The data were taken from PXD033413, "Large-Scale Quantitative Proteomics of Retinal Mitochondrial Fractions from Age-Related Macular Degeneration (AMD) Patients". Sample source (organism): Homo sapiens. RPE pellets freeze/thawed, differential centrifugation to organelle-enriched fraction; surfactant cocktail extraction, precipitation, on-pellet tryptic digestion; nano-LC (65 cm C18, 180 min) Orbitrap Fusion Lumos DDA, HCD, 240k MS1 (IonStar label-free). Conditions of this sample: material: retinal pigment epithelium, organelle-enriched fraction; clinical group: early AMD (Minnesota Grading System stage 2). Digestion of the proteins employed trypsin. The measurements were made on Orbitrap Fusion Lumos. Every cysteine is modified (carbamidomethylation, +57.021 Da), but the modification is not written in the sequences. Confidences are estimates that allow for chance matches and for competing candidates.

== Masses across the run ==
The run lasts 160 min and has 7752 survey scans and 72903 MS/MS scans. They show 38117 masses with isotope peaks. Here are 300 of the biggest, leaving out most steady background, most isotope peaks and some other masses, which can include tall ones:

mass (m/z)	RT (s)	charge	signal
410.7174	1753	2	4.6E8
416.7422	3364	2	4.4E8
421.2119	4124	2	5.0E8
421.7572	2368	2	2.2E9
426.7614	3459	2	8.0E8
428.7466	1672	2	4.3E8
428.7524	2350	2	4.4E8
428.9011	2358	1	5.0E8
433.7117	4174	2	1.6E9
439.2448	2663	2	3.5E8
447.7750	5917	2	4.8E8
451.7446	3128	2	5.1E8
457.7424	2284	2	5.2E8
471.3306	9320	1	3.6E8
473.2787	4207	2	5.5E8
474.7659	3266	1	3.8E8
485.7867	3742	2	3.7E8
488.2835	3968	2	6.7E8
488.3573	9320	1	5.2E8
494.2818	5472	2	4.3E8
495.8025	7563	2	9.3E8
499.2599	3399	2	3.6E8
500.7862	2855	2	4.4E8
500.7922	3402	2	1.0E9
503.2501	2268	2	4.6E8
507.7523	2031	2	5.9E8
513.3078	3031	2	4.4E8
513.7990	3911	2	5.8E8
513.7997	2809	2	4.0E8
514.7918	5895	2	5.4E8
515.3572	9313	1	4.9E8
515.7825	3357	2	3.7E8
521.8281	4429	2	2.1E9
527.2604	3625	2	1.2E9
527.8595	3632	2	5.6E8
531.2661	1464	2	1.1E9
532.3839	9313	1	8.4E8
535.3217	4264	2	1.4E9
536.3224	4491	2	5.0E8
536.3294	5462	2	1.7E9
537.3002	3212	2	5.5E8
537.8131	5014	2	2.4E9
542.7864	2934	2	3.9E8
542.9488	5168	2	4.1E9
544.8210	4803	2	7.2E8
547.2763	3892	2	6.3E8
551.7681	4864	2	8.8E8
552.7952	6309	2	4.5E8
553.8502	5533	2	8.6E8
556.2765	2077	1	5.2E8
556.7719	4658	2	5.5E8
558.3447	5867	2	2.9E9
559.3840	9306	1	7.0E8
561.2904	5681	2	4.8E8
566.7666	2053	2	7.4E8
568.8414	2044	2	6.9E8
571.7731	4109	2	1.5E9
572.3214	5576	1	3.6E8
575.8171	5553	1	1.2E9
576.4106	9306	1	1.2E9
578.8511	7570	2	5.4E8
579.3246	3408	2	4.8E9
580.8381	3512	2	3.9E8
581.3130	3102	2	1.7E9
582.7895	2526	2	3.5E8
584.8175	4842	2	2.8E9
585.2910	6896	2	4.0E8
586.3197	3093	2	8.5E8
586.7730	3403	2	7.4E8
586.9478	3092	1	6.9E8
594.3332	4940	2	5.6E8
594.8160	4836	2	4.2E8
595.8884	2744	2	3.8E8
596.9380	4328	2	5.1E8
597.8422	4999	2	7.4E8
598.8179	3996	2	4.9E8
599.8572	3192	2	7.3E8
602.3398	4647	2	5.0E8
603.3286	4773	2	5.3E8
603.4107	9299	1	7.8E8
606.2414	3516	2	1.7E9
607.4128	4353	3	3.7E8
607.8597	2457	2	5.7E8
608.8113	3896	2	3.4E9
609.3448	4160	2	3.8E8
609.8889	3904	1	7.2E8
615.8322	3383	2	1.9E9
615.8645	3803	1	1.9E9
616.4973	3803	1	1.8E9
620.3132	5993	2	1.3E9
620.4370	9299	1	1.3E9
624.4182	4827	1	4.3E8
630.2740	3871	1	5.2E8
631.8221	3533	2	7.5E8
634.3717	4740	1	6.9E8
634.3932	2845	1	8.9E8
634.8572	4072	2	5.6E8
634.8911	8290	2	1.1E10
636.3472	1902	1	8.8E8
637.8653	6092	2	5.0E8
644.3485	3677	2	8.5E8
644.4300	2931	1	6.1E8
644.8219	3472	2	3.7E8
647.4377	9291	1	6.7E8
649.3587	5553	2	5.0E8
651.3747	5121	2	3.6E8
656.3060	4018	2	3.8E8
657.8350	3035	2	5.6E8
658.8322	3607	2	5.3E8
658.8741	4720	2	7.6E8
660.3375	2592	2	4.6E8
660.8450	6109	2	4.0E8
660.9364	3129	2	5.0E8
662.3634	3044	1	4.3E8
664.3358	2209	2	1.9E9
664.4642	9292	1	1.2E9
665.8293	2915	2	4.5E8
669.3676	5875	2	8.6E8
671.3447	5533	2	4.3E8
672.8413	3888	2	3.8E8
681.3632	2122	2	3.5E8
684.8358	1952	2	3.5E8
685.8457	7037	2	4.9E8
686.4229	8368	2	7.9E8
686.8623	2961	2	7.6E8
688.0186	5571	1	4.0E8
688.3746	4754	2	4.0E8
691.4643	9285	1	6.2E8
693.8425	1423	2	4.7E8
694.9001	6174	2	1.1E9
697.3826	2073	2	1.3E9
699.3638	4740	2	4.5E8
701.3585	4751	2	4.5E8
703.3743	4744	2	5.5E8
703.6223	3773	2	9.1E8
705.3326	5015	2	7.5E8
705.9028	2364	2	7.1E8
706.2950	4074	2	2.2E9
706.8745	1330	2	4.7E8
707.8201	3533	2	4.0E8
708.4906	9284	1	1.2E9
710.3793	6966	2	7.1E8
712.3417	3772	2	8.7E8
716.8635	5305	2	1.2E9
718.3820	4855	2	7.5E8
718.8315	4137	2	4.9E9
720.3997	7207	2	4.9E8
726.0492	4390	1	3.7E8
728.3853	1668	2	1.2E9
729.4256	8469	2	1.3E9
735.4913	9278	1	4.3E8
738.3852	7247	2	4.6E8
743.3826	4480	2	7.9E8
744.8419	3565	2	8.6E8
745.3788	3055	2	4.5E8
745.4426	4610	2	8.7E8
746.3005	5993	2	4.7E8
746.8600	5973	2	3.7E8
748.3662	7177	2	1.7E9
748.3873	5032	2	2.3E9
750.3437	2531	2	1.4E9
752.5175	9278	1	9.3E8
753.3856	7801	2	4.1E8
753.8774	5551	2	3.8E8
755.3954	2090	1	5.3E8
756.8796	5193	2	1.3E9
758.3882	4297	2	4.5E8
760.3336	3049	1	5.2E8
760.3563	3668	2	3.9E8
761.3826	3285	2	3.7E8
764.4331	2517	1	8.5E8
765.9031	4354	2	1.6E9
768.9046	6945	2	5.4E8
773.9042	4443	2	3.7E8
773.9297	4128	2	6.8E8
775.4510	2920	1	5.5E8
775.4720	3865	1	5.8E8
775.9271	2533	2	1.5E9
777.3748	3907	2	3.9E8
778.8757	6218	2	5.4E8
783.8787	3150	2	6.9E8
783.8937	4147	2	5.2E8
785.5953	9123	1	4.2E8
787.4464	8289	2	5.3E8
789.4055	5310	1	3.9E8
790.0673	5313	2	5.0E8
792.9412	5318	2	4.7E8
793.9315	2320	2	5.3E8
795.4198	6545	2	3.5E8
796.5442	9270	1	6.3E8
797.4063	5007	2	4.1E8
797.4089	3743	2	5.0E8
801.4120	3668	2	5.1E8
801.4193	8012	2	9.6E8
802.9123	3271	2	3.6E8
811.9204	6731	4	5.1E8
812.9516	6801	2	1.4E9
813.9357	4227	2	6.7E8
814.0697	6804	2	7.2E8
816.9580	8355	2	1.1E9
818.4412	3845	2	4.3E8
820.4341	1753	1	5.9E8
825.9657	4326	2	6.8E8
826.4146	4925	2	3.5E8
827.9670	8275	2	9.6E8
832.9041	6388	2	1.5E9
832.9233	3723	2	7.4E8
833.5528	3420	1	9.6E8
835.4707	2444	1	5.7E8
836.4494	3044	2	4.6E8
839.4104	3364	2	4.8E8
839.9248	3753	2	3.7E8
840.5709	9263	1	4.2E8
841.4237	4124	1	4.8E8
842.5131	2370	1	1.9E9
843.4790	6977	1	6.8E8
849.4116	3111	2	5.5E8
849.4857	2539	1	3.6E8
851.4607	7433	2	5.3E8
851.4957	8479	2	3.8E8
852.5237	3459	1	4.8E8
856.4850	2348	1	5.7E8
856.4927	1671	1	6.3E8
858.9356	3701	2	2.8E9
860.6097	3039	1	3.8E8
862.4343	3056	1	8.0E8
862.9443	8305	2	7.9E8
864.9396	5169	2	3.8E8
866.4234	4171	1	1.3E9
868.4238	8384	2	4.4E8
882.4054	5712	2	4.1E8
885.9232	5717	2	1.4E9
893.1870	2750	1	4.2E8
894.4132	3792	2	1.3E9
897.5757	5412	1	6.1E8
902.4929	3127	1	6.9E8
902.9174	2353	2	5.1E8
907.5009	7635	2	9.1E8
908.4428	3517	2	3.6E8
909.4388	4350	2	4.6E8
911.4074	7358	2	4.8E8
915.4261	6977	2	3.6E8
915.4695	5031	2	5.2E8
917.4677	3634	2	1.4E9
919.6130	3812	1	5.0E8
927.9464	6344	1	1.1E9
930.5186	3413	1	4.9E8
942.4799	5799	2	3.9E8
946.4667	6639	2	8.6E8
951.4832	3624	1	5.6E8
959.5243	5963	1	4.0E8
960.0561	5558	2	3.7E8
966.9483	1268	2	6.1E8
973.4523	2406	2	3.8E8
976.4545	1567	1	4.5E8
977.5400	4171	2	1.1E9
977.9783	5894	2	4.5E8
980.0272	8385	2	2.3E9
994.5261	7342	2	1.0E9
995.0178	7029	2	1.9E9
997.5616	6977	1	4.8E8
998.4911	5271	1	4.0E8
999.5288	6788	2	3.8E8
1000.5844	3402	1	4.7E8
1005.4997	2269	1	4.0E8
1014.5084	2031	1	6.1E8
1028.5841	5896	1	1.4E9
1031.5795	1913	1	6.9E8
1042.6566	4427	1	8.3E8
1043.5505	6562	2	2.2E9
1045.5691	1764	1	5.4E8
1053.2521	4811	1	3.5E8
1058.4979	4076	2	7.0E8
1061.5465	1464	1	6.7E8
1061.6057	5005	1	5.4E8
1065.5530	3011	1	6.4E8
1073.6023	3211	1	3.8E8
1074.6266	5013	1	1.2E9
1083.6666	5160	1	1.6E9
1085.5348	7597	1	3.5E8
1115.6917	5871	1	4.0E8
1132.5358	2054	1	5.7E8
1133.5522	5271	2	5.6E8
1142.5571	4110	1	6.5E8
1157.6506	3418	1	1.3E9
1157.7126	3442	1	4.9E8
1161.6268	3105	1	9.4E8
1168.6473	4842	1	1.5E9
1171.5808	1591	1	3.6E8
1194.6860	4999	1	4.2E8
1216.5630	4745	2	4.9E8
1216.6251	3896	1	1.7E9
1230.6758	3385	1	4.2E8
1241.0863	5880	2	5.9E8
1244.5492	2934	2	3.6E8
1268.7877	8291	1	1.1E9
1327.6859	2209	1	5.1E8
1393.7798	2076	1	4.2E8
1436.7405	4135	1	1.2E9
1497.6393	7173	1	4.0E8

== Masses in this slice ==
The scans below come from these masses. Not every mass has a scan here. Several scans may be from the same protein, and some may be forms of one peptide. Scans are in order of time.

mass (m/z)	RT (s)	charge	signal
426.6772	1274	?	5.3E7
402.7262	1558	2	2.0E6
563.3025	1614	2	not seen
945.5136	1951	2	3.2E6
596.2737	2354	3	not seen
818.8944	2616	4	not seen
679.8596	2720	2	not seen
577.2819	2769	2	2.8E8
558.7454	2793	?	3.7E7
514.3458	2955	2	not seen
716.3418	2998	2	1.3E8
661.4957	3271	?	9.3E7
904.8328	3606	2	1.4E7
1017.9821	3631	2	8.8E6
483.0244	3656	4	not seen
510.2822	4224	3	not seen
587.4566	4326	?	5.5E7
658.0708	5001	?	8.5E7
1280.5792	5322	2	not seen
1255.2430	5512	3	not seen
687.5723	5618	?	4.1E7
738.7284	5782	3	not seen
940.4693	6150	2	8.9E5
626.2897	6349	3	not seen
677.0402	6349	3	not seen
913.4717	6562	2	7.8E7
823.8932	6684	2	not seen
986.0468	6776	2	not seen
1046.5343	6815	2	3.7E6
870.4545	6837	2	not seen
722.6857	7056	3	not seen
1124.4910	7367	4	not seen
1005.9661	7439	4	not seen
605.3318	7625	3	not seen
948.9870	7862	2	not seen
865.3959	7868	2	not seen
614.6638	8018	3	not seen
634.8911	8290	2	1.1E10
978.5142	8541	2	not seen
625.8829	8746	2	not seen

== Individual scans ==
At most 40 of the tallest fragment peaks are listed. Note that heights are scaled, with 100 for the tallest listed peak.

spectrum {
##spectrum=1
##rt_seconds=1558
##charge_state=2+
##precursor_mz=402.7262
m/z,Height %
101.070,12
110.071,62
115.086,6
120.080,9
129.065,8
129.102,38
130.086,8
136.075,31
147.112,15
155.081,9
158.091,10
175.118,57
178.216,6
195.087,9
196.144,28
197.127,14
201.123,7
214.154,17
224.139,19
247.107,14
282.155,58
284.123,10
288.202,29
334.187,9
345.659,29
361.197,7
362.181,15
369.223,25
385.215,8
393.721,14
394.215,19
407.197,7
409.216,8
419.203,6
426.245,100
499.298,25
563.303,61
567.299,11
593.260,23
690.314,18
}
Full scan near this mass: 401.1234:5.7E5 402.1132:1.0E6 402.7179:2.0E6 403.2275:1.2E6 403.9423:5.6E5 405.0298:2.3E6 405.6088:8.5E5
Suggested sequence: QLHGPPR
Posterior probability: 98%
Next best: n/a
From: Basigin (BSG, P35613)
What each peak is:
mz,ion
175.12,y1
369.22,y3
426.25,y4
563.30,y5
282.16,y5(2+)
158.09,y1-NH3
409.22,y4-NH3
224.14,b2-H2O
361.20,b3-H2O
362.18,b3-NH3
419.20,b4-NH3
101.07,a1
214.15,a2
393.72,precursor-H2O(2+)
394.22,precursor-NH3(2+)
155.08,GP internal
195.09,HG internal
110.07,imm. H

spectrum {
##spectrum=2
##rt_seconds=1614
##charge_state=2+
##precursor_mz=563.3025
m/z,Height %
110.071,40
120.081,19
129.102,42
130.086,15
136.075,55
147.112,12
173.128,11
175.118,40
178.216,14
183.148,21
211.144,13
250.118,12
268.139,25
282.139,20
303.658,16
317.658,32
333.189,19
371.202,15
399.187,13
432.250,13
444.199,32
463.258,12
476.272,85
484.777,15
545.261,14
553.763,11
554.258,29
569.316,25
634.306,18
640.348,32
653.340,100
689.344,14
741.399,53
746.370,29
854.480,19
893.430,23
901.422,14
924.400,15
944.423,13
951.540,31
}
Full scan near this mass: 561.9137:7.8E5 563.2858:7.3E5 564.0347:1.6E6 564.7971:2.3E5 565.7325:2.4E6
Suggested sequence: SSPLTAHVTGR
Posterior probability: 99%
Next best: n/a
From: Retinoid isomerohydrolase (RPE65, Q16518)
What each peak is:
mz,ion
175.12,y1
333.19,y3
432.25,y4
569.32,y5
640.35,y6
741.40,y7
371.20,y7(2+)
854.48,y8
951.54,y9
476.27,y9(2+)
110.07,imm. H

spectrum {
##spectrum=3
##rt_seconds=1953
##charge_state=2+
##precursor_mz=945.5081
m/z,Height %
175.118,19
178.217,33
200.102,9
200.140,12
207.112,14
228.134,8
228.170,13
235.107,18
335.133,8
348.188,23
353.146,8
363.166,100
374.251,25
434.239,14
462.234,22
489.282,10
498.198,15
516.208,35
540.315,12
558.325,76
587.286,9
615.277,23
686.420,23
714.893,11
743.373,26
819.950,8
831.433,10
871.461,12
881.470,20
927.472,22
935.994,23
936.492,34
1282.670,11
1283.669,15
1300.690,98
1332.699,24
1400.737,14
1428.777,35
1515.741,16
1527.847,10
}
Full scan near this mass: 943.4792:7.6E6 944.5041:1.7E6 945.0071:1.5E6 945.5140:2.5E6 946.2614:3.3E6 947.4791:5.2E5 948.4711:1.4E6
Suggested sequence: YAQVKPD[Dehydrated]GTYVKPLSNK
Posterior probability: 25%
Next best: YAQVKPDGT[Dehydrated]YVKPLSNK (prob. 10%)
The site of the modification is ambiguous.
From: Peroxisomal acyl-coenzyme A oxidase 1 (ACOX1, Q15067), if the peptide is right
What each peak is for the leading candidate:
mz,ion
348.19,y3
558.33,y5
686.42,y6
1300.69,y12
1428.78,y13
714.89,y13(2+)
1527.85,y14
235.11,b2
363.17,b3
462.23,b4
1332.70,b12
540.32,y5-H2O
1282.67,y12-H2O
1283.67,y12-NH3
819.95,y15-NH3(2+)
207.11,a2
434.24,a4
200.10,AQ internal
200.14,QV-CO internal
228.13,QV internal
228.17,VK internal
353.15,PD[Dehydrated]GT internal
516.21,PD[Dehydrated]GTY internal
615.28,PD[Dehydrated]GTYV internal

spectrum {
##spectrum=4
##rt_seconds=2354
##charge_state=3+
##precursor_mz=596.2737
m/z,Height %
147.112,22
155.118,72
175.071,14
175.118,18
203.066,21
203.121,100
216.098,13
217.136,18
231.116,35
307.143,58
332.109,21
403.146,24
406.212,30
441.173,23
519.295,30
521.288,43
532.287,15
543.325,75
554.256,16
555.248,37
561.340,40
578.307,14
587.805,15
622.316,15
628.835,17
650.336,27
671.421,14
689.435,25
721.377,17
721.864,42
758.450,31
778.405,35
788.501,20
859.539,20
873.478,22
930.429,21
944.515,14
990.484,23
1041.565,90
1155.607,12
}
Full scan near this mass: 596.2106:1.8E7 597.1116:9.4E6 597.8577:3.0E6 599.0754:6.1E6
Suggested sequence: SSEHINEGET[Dehydrated]AMLVCK
Posterior probability: 60%
Next best: SSEHINEGE[Dehydrated]TAMLVCK (prob. 20%)
The site of the modification is ambiguous.
From: Basigin (BSG, P35613)
What each peak is for the leading candidate:
mz,ion
147.11,y1
307.14,y2
406.21,y3
519.30,y4
650.34,y5
721.38,y6
990.48,y9
175.07,b2
441.17,b4
554.26,b5

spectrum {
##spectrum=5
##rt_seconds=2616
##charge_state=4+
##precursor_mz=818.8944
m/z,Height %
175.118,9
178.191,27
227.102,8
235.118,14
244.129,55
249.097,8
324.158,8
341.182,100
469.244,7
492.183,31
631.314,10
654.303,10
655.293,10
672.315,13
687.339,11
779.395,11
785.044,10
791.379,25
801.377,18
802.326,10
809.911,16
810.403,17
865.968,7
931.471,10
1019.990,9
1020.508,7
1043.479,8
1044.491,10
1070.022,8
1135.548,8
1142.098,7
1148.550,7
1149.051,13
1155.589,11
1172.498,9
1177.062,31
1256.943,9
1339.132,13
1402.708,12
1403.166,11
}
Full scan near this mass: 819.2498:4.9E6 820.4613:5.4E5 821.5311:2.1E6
Suggested sequence: [Gln->pyro-Glu]-QHQDMPAPRPPGPRPAPPQQEGPPEQQPPQ
Posterior probability: 90%
Next best: n/a
From: Protein sel-1 homolog 1 (SEL1L, Q9UBV2)
What each peak is:
mz,ion
244.13,y2
341.18,y3
469.24,y4
249.10,b2
492.18,b4
1019.99,b19(2+)
1148.55,b21(2+)
1177.06,b22(2+)
785.04,b22(3+)
227.10,y2-NH3
324.16,y3-NH3
1149.05,b21(2+) M+1

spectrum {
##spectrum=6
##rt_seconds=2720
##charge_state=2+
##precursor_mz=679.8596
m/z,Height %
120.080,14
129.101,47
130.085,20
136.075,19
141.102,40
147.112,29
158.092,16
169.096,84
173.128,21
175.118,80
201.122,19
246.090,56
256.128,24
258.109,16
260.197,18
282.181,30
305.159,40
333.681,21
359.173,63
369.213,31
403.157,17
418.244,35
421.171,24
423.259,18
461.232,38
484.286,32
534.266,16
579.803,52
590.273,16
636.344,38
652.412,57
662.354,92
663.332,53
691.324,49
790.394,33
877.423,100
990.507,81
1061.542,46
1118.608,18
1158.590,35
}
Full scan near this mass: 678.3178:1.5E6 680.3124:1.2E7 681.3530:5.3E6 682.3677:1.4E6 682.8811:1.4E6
Suggested sequence: ISPALSVTEAQDK
Posterior probability: 99%
Next best: n/a
From: Sorting nexin-19 (SNX19, Q92543)
What each peak is:
mz,ion
147.11,y1
461.23,y4
590.27,y5
691.32,y6
790.39,y7
877.42,y8
990.51,y9
1061.54,y10
1158.59,y11
579.80,y11(2+)
201.12,b2
369.21,b4
129.10,y1-H2O
130.09,y1-NH3
173.13,a2
256.13,SPA internal
282.18,PAL internal

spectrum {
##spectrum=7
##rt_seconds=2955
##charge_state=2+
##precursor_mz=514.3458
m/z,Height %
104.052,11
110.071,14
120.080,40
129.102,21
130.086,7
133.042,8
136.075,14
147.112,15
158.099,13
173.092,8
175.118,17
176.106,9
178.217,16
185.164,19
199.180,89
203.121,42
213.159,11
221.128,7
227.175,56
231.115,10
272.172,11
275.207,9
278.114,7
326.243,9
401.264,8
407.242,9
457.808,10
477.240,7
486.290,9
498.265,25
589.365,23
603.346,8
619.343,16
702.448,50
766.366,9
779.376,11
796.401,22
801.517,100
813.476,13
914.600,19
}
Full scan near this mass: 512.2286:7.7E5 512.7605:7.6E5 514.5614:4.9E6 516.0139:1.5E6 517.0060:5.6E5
Suggested sequence: LIVLNSLKK
Posterior probability: 50%
Next best: LLVLNSLKK (prob. 50%)
These differ only by I and L, which have the same mass.
From: Volume-regulated anion channel subunit LRRC8A (LRRC8A, Q8IWT6) (or a close relative)
What each peak is for the leading candidate:
mz,ion
147.11,y1
275.21,y2
589.37,y5
702.45,y6
801.52,y7
401.26,y7(2+)
914.60,y8
457.81,y8(2+)
227.18,b2
326.24,b3
129.10,y1-H2O
130.09,y1-NH3
199.18,a2
185.16,IV-CO internal
213.16,IV internal

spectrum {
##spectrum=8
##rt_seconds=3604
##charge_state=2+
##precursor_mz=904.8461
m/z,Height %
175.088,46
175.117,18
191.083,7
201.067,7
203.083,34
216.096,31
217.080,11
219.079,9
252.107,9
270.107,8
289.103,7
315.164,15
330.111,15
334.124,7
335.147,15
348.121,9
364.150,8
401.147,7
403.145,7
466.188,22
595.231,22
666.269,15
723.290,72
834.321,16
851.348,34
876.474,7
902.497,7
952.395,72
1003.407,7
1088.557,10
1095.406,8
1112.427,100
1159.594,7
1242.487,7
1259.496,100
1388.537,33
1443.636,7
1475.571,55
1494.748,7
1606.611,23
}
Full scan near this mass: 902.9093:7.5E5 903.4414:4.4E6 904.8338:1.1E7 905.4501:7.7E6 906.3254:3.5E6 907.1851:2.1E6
Suggested sequence: AMMSEFCTQGAEMCR
Posterior probability: 99%
Next best: n/a
From: Peroxisomal acyl-coenzyme A oxidase 2 (ACOX2, Q99424)
What each peak is:
mz,ion
175.12,y1
335.15,y2
466.19,y3
595.23,y4
666.27,y5
723.29,y6
851.35,y7
952.40,y8
1112.43,y9
1259.50,y10
1388.54,y11
1475.57,y12
1606.61,y13
203.08,b2
334.12,b3
834.32,y7-NH3
1095.41,y9-NH3
403.15,b4-H2O
175.09,a2
191.08,MS-CO internal
201.07,MS-H2O internal
217.08,SE internal
219.08,MS internal
330.11,MSE-H2O internal
348.12,MSE internal
364.15,SEF internal
Probably co-isolated: SQVFSTAADGQTQVEIK/2 at m/z 904.95, with b2 216.10, b3 315.16, y8 902.50, y10 1088.56, y11 1159.59, y14 1494.75

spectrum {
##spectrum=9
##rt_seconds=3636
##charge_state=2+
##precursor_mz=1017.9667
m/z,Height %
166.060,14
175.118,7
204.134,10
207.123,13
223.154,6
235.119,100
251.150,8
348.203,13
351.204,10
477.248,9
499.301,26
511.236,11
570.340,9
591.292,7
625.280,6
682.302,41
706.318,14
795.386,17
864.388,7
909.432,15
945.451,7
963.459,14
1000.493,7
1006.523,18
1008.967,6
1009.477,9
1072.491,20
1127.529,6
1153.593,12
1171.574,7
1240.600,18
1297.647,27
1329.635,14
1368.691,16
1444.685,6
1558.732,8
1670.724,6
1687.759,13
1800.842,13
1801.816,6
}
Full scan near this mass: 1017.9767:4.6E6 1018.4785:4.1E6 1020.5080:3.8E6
Suggested sequence: PHIENDGTVYNIGNCFGK
Posterior probability: 99%
Next best: n/a
From: Retinoid isomerohydrolase (RPE65, Q16518)
What each peak is:
mz,ion
204.13,y2
351.20,y3
511.24,y4
625.28,y5
682.30,y6
795.39,y7
909.43,y8
1072.49,y9
1171.57,y10
1329.64,y12
1687.76,y15
1800.84,y16
235.12,b2
348.20,b3
477.25,b4
591.29,b5
706.32,b6
864.39,b8
963.46,b9
1670.72,y15-NH3
945.45,b9-H2O
207.12,a2
1008.97,precursor-H2O(2+)
251.15,HI internal
1009.48,precursor-H2O(2+) M+1

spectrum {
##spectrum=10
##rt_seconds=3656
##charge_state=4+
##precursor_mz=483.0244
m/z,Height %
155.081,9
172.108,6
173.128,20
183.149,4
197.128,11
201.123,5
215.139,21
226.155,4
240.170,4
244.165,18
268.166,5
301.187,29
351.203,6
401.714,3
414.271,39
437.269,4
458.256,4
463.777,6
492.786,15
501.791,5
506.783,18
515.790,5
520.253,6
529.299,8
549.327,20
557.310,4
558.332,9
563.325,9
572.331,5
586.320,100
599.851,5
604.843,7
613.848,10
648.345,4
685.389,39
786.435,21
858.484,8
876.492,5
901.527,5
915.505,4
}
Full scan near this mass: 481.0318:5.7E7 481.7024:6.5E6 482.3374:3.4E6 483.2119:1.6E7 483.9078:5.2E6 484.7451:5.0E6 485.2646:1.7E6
Suggested sequence: EIGTHKPLPGITVGDIGPK
Posterior probability: 99%
Next best: n/a
From: Peroxisomal acyl-coenzyme A oxidase 1 (ACOX1, Q15067)
What each peak is:
mz,ion
244.17,y2
301.19,y3
414.27,y4
529.30,y5
586.32,y6
685.39,y7
786.44,y8
876.49,b8
515.79,b10(2+)
572.33,b11(2+)
226.16,y2-H2O
520.25,b5-H2O
648.35,b6-H2O
858.48,b8-H2O
506.78,b10-H2O(2+)
563.33,b11-H2O(2+)
613.85,b12-H2O(2+)
215.14,a2
155.08,PG internal
173.13,TV-CO internal
201.12,TV internal
268.17,LPG internal

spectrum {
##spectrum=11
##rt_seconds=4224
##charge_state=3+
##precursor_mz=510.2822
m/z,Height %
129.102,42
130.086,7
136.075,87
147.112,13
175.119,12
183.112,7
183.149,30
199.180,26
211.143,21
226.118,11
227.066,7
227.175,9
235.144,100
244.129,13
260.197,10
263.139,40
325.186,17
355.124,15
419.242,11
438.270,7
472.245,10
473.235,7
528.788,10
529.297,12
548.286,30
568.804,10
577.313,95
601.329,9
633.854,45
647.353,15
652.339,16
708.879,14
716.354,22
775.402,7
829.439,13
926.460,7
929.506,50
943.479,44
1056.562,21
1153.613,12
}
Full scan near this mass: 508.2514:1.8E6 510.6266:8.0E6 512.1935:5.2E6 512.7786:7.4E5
Suggested sequence: YVLPLNIDKAD[Dehydrated]TGK
Posterior probability: 65%
Next best: YVLPLNIDKADT[Dehydrated]GK (prob. 25%)
The site of the modification is ambiguous.
From: Retinoid isomerohydrolase (RPE65, Q16518)
What each peak is for the leading candidate:
mz,ion
147.11,y1
473.24,y5
601.33,y6
716.35,y7
829.44,y8
943.48,y9
472.25,y9(2+)
1056.56,y10
528.79,y10(2+)
1153.61,y11
577.31,y11(2+)
633.85,y12(2+)
263.14,b2
129.10,y1-H2O
130.09,y1-NH3
926.46,y9-NH3
568.80,y11-NH3(2+)
235.14,a2
183.15,LP-CO internal
211.14,LP internal
244.13,DK internal
325.19,PLN internal
438.27,LPLN internal
136.08,imm. Y

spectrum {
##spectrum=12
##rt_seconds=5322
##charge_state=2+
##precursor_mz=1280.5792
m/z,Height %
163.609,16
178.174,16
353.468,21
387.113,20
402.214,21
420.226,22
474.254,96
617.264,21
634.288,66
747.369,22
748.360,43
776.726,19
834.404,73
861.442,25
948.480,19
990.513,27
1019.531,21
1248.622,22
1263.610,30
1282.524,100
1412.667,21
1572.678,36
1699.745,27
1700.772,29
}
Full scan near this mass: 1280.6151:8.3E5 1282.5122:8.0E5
Suggested sequence: no reliable match
Part of the spectrum fits: AGKYEQAIQCYTEAISLCPTEK/2 at m/z 1280.60, with b4 420.23, y4 474.25, y5 634.29, y6 747.37, b7 748.36, y7 834.40, b8 861.44, y11 1248.62

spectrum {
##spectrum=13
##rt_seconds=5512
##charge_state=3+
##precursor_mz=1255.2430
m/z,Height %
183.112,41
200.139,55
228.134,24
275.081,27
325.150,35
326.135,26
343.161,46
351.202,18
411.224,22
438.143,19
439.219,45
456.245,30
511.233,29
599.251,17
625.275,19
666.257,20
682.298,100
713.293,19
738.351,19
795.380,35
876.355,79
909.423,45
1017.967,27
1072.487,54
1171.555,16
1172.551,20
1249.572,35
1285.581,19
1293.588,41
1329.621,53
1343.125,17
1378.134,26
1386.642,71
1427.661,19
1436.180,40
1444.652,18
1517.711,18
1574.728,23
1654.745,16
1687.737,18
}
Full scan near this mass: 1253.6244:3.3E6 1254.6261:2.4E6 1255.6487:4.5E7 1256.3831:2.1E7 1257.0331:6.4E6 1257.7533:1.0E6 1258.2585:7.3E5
Compared with scan 9, this peptide measures about 1728.79 Da heavier. Shared peaks include scan 9's y5, y6, y7, y8, y9, y10, y12 and y15.
Suggested sequence: QVDLCNYVSVNGATAHPHIENDGTVYNIGNCFGK
Posterior probability: 99%
Next best: n/a
From: Retinoid isomerohydrolase (RPE65, Q16518)
What each peak is:
mz,ion
351.20,y3
511.23,y4
625.28,y5
682.30,y6
795.38,y7
909.42,y8
1072.49,y9
1171.56,y10
1329.62,y12
1444.65,y13
1687.74,y15
1017.97,y18(2+)
1172.55,y21(2+)
1293.59,y24(2+)
1343.13,y25(2+)
1386.64,y26(2+)
1436.18,y27(2+)
1517.71,y28(2+)
1574.73,y29(2+)
1654.75,y30(2+)
228.13,b2
343.16,b3
456.25,b4
1378.13,y26-NH3(2+)
1427.66,y27-NH3(2+)
325.15,b3-H2O
326.14,b3-NH3
439.22,b4-NH3
599.25,b5-NH3
713.29,b6-NH3
876.36,b7-NH3
200.14,a2
1249.57,precursor-NH3(3+)
275.08,CN internal
438.14,CNY internal

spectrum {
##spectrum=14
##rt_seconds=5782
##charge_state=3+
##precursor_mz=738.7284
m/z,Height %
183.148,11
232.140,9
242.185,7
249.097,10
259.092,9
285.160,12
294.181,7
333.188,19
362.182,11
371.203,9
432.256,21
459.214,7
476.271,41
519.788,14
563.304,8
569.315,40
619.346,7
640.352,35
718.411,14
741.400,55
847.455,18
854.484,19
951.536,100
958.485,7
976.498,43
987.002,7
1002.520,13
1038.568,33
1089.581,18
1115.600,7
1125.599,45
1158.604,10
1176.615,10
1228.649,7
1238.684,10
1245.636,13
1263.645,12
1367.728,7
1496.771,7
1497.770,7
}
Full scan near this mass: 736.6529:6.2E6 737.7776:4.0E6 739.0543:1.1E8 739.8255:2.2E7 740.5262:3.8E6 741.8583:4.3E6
Relative to scan 2, this peptide measures about 1088.57 Da heavier. Recurring here: scan 2's y4, y5, y6, y7, y7(2+), y8, y9 and y9(2+).
Suggested sequence: KLFETVEELSSPLTAHVTGR
Posterior probability: 99%
Next best: n/a
From: Retinoid isomerohydrolase (RPE65, Q16518)
What each peak is:
mz,ion
232.14,y2
333.19,y3
432.26,y4
569.32,y5
285.16,y5(2+)
640.35,y6
741.40,y7
371.20,y7(2+)
854.48,y8
951.54,y9
476.27,y9(2+)
1038.57,y10
519.79,y10(2+)
1125.60,y11
563.30,y11(2+)
1238.68,y12
1367.73,y13
1496.77,y14
987.00,y18(2+)
242.19,b2
619.35,b5
718.41,b6
847.46,b7
976.50,b8
1089.58,b9
1176.62,b10
1263.65,b11
958.49,b8-H2O
1158.60,b10-H2O
1245.64,b11-H2O
259.09,EE internal
1497.77,y14 M+1

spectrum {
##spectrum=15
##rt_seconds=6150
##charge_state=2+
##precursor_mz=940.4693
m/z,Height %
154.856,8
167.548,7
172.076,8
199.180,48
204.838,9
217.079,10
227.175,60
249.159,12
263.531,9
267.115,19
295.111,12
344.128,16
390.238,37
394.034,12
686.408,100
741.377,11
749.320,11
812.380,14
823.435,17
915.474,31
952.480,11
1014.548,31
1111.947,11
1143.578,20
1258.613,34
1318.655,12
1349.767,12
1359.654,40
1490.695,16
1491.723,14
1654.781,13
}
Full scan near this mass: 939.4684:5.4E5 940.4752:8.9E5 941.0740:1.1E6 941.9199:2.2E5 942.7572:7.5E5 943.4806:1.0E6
Suggested sequence: ILYMTDEVNDPS[Formyl]LTIK
Posterior probability: 60%
Next best: ILYMTDEVNDPSLT[Formyl]IK (prob. 30%)
The site of the modification is ambiguous.
From: Cytochrome c oxidase subunit 2 (MT-CO2, P00403)
What each peak is for the leading candidate:
mz,ion
686.41,y6
915.47,y8
1014.55,y9
1143.58,y10
1258.61,y11
1359.65,y12
1490.70,y13
227.18,b2
390.24,b3
199.18,a2
217.08,TD internal
267.12,YM-CO internal
295.11,YM internal

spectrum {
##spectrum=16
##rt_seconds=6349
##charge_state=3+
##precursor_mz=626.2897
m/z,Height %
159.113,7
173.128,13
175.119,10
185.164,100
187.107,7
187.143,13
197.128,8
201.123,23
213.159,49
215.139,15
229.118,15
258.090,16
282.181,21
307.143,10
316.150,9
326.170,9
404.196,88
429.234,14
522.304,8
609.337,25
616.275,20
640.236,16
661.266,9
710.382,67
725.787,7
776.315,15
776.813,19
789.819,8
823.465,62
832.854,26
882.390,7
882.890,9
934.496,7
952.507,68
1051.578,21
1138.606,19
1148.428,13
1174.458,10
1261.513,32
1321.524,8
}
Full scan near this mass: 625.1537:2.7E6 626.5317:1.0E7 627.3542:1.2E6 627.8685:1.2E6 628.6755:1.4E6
Suggested sequence: IVITEFGTCAFPDPCK with a sodium ion in place of a proton (+21.982 Da) (unlocalised)
Posterior probability: 90%
Next best: n/a
From: Retinoid isomerohydrolase (RPE65, Q16518)
What each peak is:
mz,ion
307.14,y2
404.20,y3
1174.46,y10
1321.52,y11
661.27,y11(2+)
725.79,y12(2+)
776.32,y13(2+)
832.85,y14(2+)
882.39,y15(2+)
213.16,b2
185.16,a2
776.81,y13(2+) M+1
882.89,y15(2+) M+1

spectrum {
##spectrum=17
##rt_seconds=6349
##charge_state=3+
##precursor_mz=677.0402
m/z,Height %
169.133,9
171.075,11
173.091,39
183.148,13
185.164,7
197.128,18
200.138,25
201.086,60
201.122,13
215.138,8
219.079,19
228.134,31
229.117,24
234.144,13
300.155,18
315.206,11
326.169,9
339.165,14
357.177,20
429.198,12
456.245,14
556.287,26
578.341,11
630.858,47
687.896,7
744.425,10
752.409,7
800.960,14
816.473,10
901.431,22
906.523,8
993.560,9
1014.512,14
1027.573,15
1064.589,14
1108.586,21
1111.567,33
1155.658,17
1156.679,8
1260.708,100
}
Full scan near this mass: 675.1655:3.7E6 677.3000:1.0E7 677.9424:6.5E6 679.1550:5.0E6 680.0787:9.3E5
Suggested sequence: AEVEINIPVTFHGLFKKS
Posterior probability: 90%
Next best: n/a
From: Retinoid isomerohydrolase (RPE65, Q16518)
What each peak is:
mz,ion
234.14,y2
816.47,y7
1064.59,y9
1260.71,y11
630.86,y11(2+)
744.43,y13(2+)
800.96,y14(2+)
201.09,b2
300.16,b3
429.20,b4
173.09,a2
169.13,PV-CO internal
197.13,PV internal
200.14,IN-CO internal
201.12,VT internal
228.13,IN internal
229.12,EV internal
339.17,EIN-H2O internal
357.18,EIN internal
456.25,VEIN internal

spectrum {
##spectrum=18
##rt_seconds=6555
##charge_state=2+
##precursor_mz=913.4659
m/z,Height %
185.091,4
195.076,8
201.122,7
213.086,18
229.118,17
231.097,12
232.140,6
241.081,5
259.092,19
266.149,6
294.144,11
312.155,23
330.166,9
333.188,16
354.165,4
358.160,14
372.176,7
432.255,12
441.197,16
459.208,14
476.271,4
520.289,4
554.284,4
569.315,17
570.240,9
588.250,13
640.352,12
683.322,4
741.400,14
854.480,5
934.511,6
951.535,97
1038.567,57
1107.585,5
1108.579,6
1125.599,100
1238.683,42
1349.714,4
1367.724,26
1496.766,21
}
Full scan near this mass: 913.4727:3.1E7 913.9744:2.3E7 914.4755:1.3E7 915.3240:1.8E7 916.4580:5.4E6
Compared with scan 14, this peptide measures about 388.25 Da lighter. Shared peaks include that scan's y8, y9, y9(2+), y10, y11, y12, y13 and y14. Shifted by that mass: that scan's b5 to 231.10 (b2 here), b6 to 330.17 (b3 here), b7 to 459.21 (b4 here), b8 to 588.25 (b5 here).
Suggested sequence: ETVEELSSPLTAHVTGR
Posterior probability: 99%
Next best: n/a
From: Retinoid isomerohydrolase (RPE65, Q16518)
What each peak is:
mz,ion
232.14,y2
333.19,y3
432.26,y4
569.32,y5
640.35,y6
741.40,y7
854.48,y8
951.54,y9
476.27,y9(2+)
1038.57,y10
1125.60,y11
1238.68,y12
1367.72,y13
1496.77,y14
231.10,b2
330.17,b3
459.21,b4
588.25,b5
934.51,y9-NH3
1107.59,y11-H2O
1108.58,y11-NH3
1349.71,y13-H2O
213.09,b2-H2O
312.16,b3-H2O
441.20,b4-H2O
570.24,b5-H2O
683.32,b6-H2O
185.09,SP internal
201.12,TV internal
229.12,VE internal
241.08,EE-H2O internal
259.09,EE internal
354.17,EEL-H2O internal
358.16,VEE internal
372.18,EEL internal
520.29,PLTAH internal

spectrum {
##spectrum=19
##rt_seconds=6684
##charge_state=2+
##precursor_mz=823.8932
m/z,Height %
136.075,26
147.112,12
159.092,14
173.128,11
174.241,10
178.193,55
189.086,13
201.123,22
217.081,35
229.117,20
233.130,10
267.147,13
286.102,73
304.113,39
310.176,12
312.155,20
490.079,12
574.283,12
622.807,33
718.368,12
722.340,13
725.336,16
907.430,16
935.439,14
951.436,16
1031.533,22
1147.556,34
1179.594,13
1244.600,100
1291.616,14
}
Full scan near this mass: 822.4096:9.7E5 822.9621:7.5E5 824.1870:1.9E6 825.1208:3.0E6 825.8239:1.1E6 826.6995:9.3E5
Suggested sequence: SESVPPVTD[Dehydrated]WAWYK
Posterior probability: 65%
Next best: SESVPPVT[Dehydrated]DWAWYK (prob. 25%)
The site of the modification is ambiguous.
From: Basigin (BSG, P35613)
What each peak is for the leading candidate:
mz,ion
147.11,y1
310.18,y2
951.44,y7
1147.56,y9
574.28,y9(2+)
1244.60,y10
622.81,y10(2+)
217.08,b2
304.11,b3
286.10,b3-H2O
189.09,a2
173.13,VT-CO internal
201.12,VT internal
136.08,imm. Y
159.09,imm. W

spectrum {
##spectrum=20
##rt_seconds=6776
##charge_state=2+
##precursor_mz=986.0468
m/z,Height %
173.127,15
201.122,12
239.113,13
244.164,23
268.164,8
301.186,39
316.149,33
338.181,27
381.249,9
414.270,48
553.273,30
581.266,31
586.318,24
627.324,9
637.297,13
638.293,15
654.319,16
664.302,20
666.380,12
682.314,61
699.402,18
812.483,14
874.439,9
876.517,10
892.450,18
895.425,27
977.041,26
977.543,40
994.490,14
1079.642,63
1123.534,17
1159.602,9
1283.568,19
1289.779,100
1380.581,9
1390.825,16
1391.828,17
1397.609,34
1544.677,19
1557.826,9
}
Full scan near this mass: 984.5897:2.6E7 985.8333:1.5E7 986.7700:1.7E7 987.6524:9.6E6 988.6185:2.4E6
Suggested sequence: SLQDHTPLPGIIIGDIGPK
Posterior probability: 99%
Next best: n/a
From: Peroxisomal acyl-coenzyme A oxidase 2 (ACOX2, Q99424)
What each peak is:
mz,ion
244.16,y2
301.19,y3
414.27,y4
586.32,y6
699.40,y7
812.48,y8
1079.64,y11
1289.78,y13
1390.83,y14
201.12,b2
581.27,b5
682.31,b6
892.45,b8
1159.60,b11
1557.83,b15
664.30,b6-H2O
874.44,b8-H2O
173.13,a2
553.27,a5
654.32,a6
977.04,precursor-H2O(2+)
239.11,HT internal
268.16,LPG internal
381.25,LPGI internal
977.54,precursor-H2O(2+) M+1
1391.83,y14 M+1

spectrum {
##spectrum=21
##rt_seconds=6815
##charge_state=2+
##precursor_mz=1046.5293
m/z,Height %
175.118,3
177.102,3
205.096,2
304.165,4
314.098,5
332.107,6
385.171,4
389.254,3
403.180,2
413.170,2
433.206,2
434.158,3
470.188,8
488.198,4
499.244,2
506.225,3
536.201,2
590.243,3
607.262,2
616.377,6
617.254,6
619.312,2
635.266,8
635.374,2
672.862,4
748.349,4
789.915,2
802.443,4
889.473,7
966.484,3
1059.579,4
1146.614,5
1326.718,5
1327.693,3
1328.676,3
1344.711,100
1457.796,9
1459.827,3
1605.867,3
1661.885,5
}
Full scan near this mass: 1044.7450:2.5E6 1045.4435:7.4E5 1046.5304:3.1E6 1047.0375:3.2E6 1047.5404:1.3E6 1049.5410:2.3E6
Suggested sequence: ESDVGFIPTSGLSGENLITR
Posterior probability: 99%
Next best: n/a
From: HBS1-like protein (HBS1L, Q9Y450)
What each peak is:
mz,ion
175.12,y1
389.25,y3
616.38,y5
802.44,y7
889.47,y8
1059.58,y10
1146.61,y11
1344.71,y13
672.86,y13(2+)
1457.80,y14
1661.89,y16
332.11,b3
488.20,b5
635.27,b6
748.35,b7
1327.69,y13-NH3
314.10,b3-H2O
413.17,b4-H2O
470.19,b5-H2O
617.25,b6-H2O
177.10,GF-CO internal
205.10,GF internal
304.17,VGF internal

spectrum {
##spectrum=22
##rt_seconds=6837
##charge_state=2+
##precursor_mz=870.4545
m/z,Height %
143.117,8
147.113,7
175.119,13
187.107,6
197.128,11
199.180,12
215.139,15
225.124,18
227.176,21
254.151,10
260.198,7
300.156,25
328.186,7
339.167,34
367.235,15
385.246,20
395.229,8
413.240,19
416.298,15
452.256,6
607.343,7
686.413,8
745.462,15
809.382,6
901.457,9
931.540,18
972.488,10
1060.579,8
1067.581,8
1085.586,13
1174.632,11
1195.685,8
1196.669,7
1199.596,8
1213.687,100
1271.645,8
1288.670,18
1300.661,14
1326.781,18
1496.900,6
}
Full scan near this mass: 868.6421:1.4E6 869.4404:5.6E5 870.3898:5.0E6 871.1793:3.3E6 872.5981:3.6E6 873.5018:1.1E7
Suggested sequence: [Gln->pyro-Glu]-QLNLNNEWTLDKLR
Posterior probability: 99%
Next best: n/a
From: Volume-regulated anion channel subunit LRRC8A (LRRC8A, Q8IWT6)
What each peak is:
mz,ion
175.12,y1
416.30,y3
745.46,y6
931.54,y7
1060.58,y8
1174.63,y9
1288.67,y10
225.12,b2
339.17,b3
452.26,b4
809.38,b7
1271.65,y10-NH3
197.13,a2

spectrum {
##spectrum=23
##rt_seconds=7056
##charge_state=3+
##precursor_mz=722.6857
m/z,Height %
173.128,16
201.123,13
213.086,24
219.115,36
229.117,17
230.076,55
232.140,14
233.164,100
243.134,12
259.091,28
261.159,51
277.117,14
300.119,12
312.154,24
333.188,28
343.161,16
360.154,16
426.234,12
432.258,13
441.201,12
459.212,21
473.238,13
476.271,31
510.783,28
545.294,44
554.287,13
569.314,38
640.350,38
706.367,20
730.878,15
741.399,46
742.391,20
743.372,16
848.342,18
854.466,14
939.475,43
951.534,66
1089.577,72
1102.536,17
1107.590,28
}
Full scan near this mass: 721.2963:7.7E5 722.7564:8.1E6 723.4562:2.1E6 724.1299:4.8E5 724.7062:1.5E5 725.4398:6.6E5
Against scan 14, this peptide measures about 48.13 Da lighter. Recurring here: that scan's y2, y3, y4, y5, y6, y7, y9 and y9(2+).
Suggested sequence: LFETVEELSS[Phospho]PLTAHVTGR
Posterior probability: 95%
Next best: n/a
From: Retinoid isomerohydrolase (RPE65, Q16518)
What each peak is:
mz,ion
232.14,y2
333.19,y3
432.26,y4
569.31,y5
640.35,y6
741.40,y7
951.53,y9
476.27,y9(2+)
261.16,b2
510.78,y10-H3PO4(2+)
1107.59,y11-H3PO4
473.24,b4-H2O
233.16,a2
173.13,TV-CO internal
201.12,TV internal
229.12,VE internal
243.13,EL internal
259.09,EE internal
277.12,FE internal

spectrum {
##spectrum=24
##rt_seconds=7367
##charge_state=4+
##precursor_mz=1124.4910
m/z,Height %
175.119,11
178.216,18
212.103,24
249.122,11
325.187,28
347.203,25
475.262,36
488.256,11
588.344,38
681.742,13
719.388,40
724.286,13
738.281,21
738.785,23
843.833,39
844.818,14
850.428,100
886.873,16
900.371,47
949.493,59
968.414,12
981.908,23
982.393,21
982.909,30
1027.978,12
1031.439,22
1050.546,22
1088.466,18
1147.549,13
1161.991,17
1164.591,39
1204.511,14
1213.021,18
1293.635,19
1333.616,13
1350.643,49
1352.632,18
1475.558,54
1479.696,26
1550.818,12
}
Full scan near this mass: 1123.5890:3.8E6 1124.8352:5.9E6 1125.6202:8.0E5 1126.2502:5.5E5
Suggested sequence: MACGGHGYSHCSGLPNIYVNFTPSCTFEGENTVMMLQTAR
Posterior probability: 99%
Next best: n/a
From: Peroxisomal acyl-coenzyme A oxidase 1 (ACOX1, Q15067)
What each peak is:
mz,ion
175.12,y1
347.20,y3
475.26,y4
588.34,y5
719.39,y6
850.43,y7
949.49,y8
1050.55,y9
1164.59,y10
1293.64,y11
1350.64,y12
1479.70,y13
681.74,b13(2+)
1475.56,b14
738.28,b14(2+)
843.83,b16(2+)
900.37,b17(2+)
981.91,b18(2+)
1031.44,b19(2+)
1088.47,b20(2+)
1161.99,b21(2+)
1147.55,y10-NH3
1333.62,y12-NH3
212.10,PN internal
249.12,FT internal
325.19,LPN internal
738.79,b14(2+) M+1

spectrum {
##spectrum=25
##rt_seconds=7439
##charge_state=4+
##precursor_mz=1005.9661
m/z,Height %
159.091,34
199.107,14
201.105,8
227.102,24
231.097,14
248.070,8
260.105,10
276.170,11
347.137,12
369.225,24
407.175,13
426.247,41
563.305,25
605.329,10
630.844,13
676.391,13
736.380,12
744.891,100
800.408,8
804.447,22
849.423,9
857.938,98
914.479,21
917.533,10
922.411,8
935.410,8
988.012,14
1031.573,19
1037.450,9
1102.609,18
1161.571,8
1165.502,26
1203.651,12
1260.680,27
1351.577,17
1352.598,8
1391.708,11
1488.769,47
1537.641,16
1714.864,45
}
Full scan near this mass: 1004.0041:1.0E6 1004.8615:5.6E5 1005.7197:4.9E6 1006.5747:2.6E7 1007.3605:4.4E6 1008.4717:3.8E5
Against scan 1, this peptide measures about 3216.40 Da heavier. Recurring here: that scan's y3, y4 and y5.
Suggested sequence: TEFKVDSDDQWGEYSCVFLPEPMGTANIQLHGPPR
Posterior probability: 99%
Next best: n/a
From: Basigin (BSG, P35613)
What each peak is:
mz,ion
369.23,y3
426.25,y4
563.31,y5
676.39,y6
804.45,y7
917.53,y8
1031.57,y9
1102.61,y10
1203.65,y11
1260.68,y12
630.84,y12(2+)
1391.71,y13
1488.77,y14
744.89,y14(2+)
1714.86,y16
857.94,y16(2+)
914.48,y17(2+)
988.01,y18(2+)
231.10,b2
605.33,b5
922.41,b8
1037.45,b9
1165.50,b10
1351.58,b11
1537.64,b13
736.38,y14-NH3(2+)
800.41,y15-H2O(2+)
849.42,y16-NH3(2+)
199.11,PE-CO internal
227.10,PE internal
248.07,SC internal
260.11,CV internal
276.17,FK internal
347.14,SCV internal
407.18,CVF internal
159.09,imm. W

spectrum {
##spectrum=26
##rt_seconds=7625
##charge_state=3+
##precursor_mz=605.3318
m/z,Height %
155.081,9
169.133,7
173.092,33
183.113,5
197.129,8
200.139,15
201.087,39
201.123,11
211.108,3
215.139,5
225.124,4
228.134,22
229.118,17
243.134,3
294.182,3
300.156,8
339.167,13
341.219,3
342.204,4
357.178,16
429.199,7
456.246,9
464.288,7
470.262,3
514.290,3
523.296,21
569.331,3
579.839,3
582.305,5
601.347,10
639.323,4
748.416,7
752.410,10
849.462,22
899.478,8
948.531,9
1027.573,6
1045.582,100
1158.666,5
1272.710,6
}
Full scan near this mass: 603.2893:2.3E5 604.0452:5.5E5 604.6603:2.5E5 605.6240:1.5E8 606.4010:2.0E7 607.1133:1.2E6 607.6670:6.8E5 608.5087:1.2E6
Compared with scan 17, the neutral mass is about 215.13 Da lighter. The peaks in common include scan 17's b2, b3 and b4. Shifted by that mass, divided by the ion's charge: scan 17's y7 to 601.35 (y5 here), y9 to 849.46 (y7 here), y11 to 1045.58 (y9 here), y11(2+) to 523.30 (y9(2+) here).
Suggested sequence: AEVEINIPVTFHGLFK
Posterior probability: 99%
Next best: n/a
From: Retinoid isomerohydrolase (RPE65, Q16518)
What each peak is:
mz,ion
294.18,y2
464.29,y4
601.35,y5
748.42,y6
849.46,y7
948.53,y8
1045.58,y9
523.30,y9(2+)
1158.67,y10
579.84,y10(2+)
1272.71,y11
201.09,b2
300.16,b3
429.20,b4
1027.57,y9-H2O
514.29,y9-H2O(2+)
173.09,a2
169.13,PV-CO internal
183.11,VT-H2O internal
197.13,PV internal
200.14,IN-CO internal
201.12,VT internal
211.11,EV-H2O internal
215.14,EI-CO internal
225.12,EI-H2O internal
228.13,IN internal
229.12,EV internal
243.13,EI internal
339.17,EIN-H2O internal
341.22,INI internal
342.20,VEI internal
357.18,EIN internal
456.25,VEIN internal
470.26,EINI internal
582.31,PVTFH internal
639.32,PVTFHG internal

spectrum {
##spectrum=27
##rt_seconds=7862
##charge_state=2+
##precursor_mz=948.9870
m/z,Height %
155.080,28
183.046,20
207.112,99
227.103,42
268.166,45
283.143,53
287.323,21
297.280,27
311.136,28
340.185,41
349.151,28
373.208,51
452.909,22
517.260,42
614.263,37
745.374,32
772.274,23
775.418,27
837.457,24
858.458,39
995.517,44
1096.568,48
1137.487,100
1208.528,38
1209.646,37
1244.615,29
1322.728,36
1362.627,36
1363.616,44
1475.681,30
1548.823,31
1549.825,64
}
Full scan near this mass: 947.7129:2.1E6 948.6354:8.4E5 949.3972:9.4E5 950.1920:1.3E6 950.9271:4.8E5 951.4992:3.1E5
Suggested sequence: SFNPELLTHILDGSPEK
Posterior probability: 99%
Next best: n/a
From: Peroxisomal acyl-coenzyme A oxidase 1 (ACOX1, Q15067)
What each peak is:
mz,ion
373.21,y3
517.26,y5
745.37,y7
858.46,y8
995.52,y9
1096.57,y10
1209.65,y11
1322.73,y12
1548.82,y14
349.15,b3
207.11,a2
340.19,PEL internal

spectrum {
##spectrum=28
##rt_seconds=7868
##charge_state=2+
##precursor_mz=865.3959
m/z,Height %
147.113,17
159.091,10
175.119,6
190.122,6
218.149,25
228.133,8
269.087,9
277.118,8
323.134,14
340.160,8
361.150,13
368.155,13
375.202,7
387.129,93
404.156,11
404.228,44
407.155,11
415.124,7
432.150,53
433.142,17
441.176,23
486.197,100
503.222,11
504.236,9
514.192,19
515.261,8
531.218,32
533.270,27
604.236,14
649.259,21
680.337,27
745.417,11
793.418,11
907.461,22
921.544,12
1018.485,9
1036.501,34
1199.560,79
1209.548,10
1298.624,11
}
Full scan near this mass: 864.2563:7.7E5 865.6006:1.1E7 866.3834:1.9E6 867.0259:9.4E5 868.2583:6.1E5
Suggested sequence: YD[Dehydrated]GNVYENLFEWAK
Posterior probability: 85%
Next best: n/a
From: Peroxisomal acyl-coenzyme A oxidase 1 (ACOX1, Q15067)
What each peak is:
mz,ion
147.11,y1
218.15,y2
404.23,y3
533.27,y4
680.34,y5
793.42,y6
907.46,y7
1036.50,y8
1199.56,y9
1298.62,y10
432.15,b4
531.22,b5
515.26,y4-H2O
1018.49,y8-H2O
415.12,b4-NH3
514.19,b5-NH3
404.16,a4
503.22,a5
228.13,NL internal
269.09,D[Dehydrated]GN internal
277.12,FE internal
368.16,D[Dehydrated]GNV internal
375.20,NLF internal
407.16,YEN internal
159.09,imm. W

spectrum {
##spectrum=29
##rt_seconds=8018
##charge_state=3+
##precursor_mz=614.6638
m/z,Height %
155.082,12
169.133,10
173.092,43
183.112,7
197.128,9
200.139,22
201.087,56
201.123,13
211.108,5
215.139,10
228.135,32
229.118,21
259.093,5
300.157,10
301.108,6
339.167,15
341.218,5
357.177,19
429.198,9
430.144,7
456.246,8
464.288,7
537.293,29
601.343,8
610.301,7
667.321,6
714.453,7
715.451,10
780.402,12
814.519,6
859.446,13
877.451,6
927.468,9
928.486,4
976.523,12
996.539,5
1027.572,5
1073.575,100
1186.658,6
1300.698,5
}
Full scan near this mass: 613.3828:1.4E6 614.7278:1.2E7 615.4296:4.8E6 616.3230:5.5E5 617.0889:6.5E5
Against scan 26, this peptide measures about 28.00 Da heavier. Shared peaks include scan 26's b2, b3, b4, y4 and y5. Shifted by that mass, divided by the ion's charge: scan 26's y7 to 877.45, y8 to 976.52, y9 to 1073.58, y9(2+) to 537.29, y10 to 1186.66.
Suggested sequence: AEVEINIPVT[Formyl]FHGLFK
Posterior probability: 90%
Next best: n/a
From: Retinoid isomerohydrolase (RPE65, Q16518)
What each peak is:
mz,ion
464.29,y4
601.34,y5
877.45,y7
976.52,y8
1073.58,y9
537.29,y9(2+)
1186.66,y10
1300.70,y11
201.09,b2
300.16,b3
429.20,b4
859.45,y7-H2O
173.09,a2
169.13,PV-CO internal
197.13,PV internal
200.14,IN-CO internal
201.12,EV-CO internal
211.11,EV-H2O internal
228.14,IN internal
229.12,EV internal
339.17,EIN-H2O internal
341.22,INI internal
357.18,EIN internal
456.25,VEIN internal
610.30,PVT[Formyl]FH internal
667.32,PVT[Formyl]FHG internal

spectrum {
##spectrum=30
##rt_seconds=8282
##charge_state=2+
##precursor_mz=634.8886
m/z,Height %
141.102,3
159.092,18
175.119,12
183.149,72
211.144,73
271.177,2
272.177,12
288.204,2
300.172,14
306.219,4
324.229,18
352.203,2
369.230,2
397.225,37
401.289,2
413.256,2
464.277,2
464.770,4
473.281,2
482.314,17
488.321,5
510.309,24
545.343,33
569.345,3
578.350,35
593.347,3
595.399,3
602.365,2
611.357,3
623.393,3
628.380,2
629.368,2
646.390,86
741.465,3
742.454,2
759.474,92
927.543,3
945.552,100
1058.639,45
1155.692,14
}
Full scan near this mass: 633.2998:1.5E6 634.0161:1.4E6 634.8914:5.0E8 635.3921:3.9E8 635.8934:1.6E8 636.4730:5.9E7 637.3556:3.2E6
Suggested sequence: IPLWLTGSLLR
Posterior probability: 99%
Next best: n/a
From: Retinoid isomerohydrolase (RPE65, Q16518)
What each peak is:
mz,ion
175.12,y1
288.20,y2
401.29,y3
488.32,y4
545.34,y5
646.39,y6
759.47,y7
945.55,y8
473.28,y8(2+)
1058.64,y9
1155.69,y10
578.35,y10(2+)
211.14,b2
324.23,b3
510.31,b4
623.39,b5
271.18,y2-NH3
628.38,y6-H2O
629.37,y6-NH3
741.47,y7-H2O
742.45,y7-NH3
927.54,y8-H2O
464.28,y8-H2O(2+)
464.77,y8-NH3(2+)
569.35,y10-H2O(2+)
306.22,b3-H2O
183.15,a2
482.31,a4
595.40,a5
272.18,LW-CO internal
300.17,LW internal
397.23,PLW internal
413.26,LWL internal
611.36,PLWLT internal
159.09,imm. W

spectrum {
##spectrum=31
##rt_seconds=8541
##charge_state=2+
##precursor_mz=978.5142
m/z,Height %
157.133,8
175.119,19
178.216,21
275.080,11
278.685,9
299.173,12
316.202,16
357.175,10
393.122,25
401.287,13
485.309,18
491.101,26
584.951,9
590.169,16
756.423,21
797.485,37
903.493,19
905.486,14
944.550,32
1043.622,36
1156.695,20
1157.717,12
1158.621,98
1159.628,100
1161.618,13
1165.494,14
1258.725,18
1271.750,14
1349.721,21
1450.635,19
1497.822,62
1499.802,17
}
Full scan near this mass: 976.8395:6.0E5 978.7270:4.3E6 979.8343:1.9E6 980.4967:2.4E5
Suggested sequence: AINCPEDIVFPALDILR
Posterior probability: 99%
Next best: n/a
From: Phospholipase A-2-activating protein (PLAA, Q9Y263)
What each peak is:
mz,ion
175.12,y1
401.29,y3
797.49,y7
944.55,y8
1043.62,y9
1156.70,y10
1271.75,y11
1497.82,y13
299.17,b3
157.13,a2

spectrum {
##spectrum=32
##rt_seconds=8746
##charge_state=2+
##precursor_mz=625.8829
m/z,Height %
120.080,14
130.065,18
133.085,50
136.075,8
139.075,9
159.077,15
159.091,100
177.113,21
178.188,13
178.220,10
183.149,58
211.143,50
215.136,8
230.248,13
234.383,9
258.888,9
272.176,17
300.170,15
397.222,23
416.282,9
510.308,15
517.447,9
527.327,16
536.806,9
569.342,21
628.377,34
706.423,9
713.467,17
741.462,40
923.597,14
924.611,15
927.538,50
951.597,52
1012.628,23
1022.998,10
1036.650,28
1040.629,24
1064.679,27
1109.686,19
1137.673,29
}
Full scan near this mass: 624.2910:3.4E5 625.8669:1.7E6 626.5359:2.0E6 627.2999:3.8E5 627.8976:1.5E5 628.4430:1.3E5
Compared with scan 30, this peptide measures about 18.01 Da lighter. Shared peaks include that scan's b2 and b4. Moved by the same mass: that scan's y5 to 527.33, y6 to 628.38, y7 to 741.46, y8 to 927.54, y9 to 1040.63.
Suggested sequence: IPLWLTGS[Dehydrated]LLR
Posterior probability: 80%
Next best: n/a
From: Retinoid isomerohydrolase (RPE65, Q16518), if the peptide is right
What each peak is:
mz,ion
527.33,y5
628.38,y6
741.46,y7
927.54,y8
1040.63,y9
1137.67,y10
569.34,y10(2+)
211.14,b2
510.31,b4
706.42,b6-H2O
183.15,a2
159.08,TG internal
272.18,LW-CO internal
300.17,LW internal
397.22,PLW internal
159.09,imm. W

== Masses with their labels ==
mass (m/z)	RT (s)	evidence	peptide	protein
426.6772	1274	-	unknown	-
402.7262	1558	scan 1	QLHGPPR	BSG
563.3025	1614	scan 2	SSPLTAHVTGR	RPE65
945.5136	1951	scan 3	YAQVKPD[Dehydrated]GTYVKPLSNK (only a guess)	ACOX1, if the peptide is right
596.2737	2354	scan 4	SSEHINEGET[Dehydrated]AMLVCK (site uncertain)	BSG
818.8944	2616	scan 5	[Gln->pyro-Glu]-QHQDMPAPRPPGPRPAPPQQEGPPEQQPPQ	SEL1L
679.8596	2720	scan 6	ISPALSVTEAQDK	SNX19
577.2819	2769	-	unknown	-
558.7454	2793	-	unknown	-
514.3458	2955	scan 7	LIVLNSLKK (I or L uncertain)	LRRC8A (or a close relative)
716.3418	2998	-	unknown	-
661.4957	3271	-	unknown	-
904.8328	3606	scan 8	AMMSEFCTQGAEMCR	ACOX2
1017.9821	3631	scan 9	PHIENDGTVYNIGNCFGK	RPE65
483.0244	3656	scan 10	EIGTHKPLPGITVGDIGPK	ACOX1
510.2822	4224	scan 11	YVLPLNIDKAD[Dehydrated]TGK (site uncertain)	RPE65
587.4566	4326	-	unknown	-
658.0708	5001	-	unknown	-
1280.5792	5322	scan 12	unknown	-
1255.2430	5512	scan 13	QVDLCNYVSVNGATAHPHIENDGTVYNIGNCFGK	RPE65
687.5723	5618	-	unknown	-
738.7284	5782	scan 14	KLFETVEELSSPLTAHVTGR	RPE65
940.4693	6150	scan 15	ILYMTDEVNDPS[Formyl]LTIK (site uncertain)	MT-CO2
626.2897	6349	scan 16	IVITEFGTCAFPDPCK plus a sodium ion in place of a proton (+21.982 Da), site not determined	RPE65
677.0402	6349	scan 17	AEVEINIPVTFHGLFKKS	RPE65
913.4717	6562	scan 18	ETVEELSSPLTAHVTGR	RPE65
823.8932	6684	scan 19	SESVPPVTD[Dehydrated]WAWYK (site uncertain)	BSG
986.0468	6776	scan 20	SLQDHTPLPGIIIGDIGPK	ACOX2
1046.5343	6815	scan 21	ESDVGFIPTSGLSGENLITR	HBS1L
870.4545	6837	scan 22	[Gln->pyro-Glu]-QLNLNNEWTLDKLR	LRRC8A
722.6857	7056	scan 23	LFETVEELSS[Phospho]PLTAHVTGR	RPE65
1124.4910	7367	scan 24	MACGGHGYSHCSGLPNIYVNFTPSCTFEGENTVMMLQTAR	ACOX1
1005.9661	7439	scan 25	TEFKVDSDDQWGEYSCVFLPEPMGTANIQLHGPPR	BSG
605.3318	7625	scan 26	AEVEINIPVTFHGLFK	RPE65
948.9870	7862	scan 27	SFNPELLTHILDGSPEK	ACOX1
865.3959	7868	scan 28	YD[Dehydrated]GNVYENLFEWAK	ACOX1
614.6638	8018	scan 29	AEVEINIPVT[Formyl]FHGLFK	RPE65
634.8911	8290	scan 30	IPLWLTGSLLR	RPE65
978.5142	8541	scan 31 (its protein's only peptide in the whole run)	AINCPEDIVFPALDILR	PLAA (rests on one peptide)
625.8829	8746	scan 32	IPLWLTGS[Dehydrated]LLR (uncertain)	RPE65, if the peptide is right

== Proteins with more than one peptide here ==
- Scans 1, 4, 19 and 25: 4 peptides of Basigin (BSG, P35613). These scans cover residues 188-222 and 228-257 of its 385 residues.
- Scans 2, 9, 11, 13, 14, 16, 17, 18, 23, 26, 29 and 30: 11 peptides of Retinoid isomerohydrolase (RPE65, Q16518). These scans cover residues 14-44, 98-113, 165-198, 368-381 and 516-533 of its 533 residues. Scan 32 may belong here too.
- Scans 7 and 22: 2 peptides of Volume-regulated anion channel subunit LRRC8A (LRRC8A, Q8IWT6). These scans cover residues 404-417 and 581-589 of its 810 residues. 1 of the peptides could also come from a close relative.
- Scans 8 and 20: 2 peptides of Peroxisomal acyl-coenzyme A oxidase 2 (ACOX2, Q99424). These scans cover residues 226-244 and 395-409 of its 681 residues.
- Scans 10, 24, 27 and 28: 4 peptides of Peroxisomal acyl-coenzyme A oxidase 1 (ACOX1, Q15067). These scans cover residues 13-29, 211-229, 394-433 and 624-637 of its 660 residues. Scan 3 may belong here too.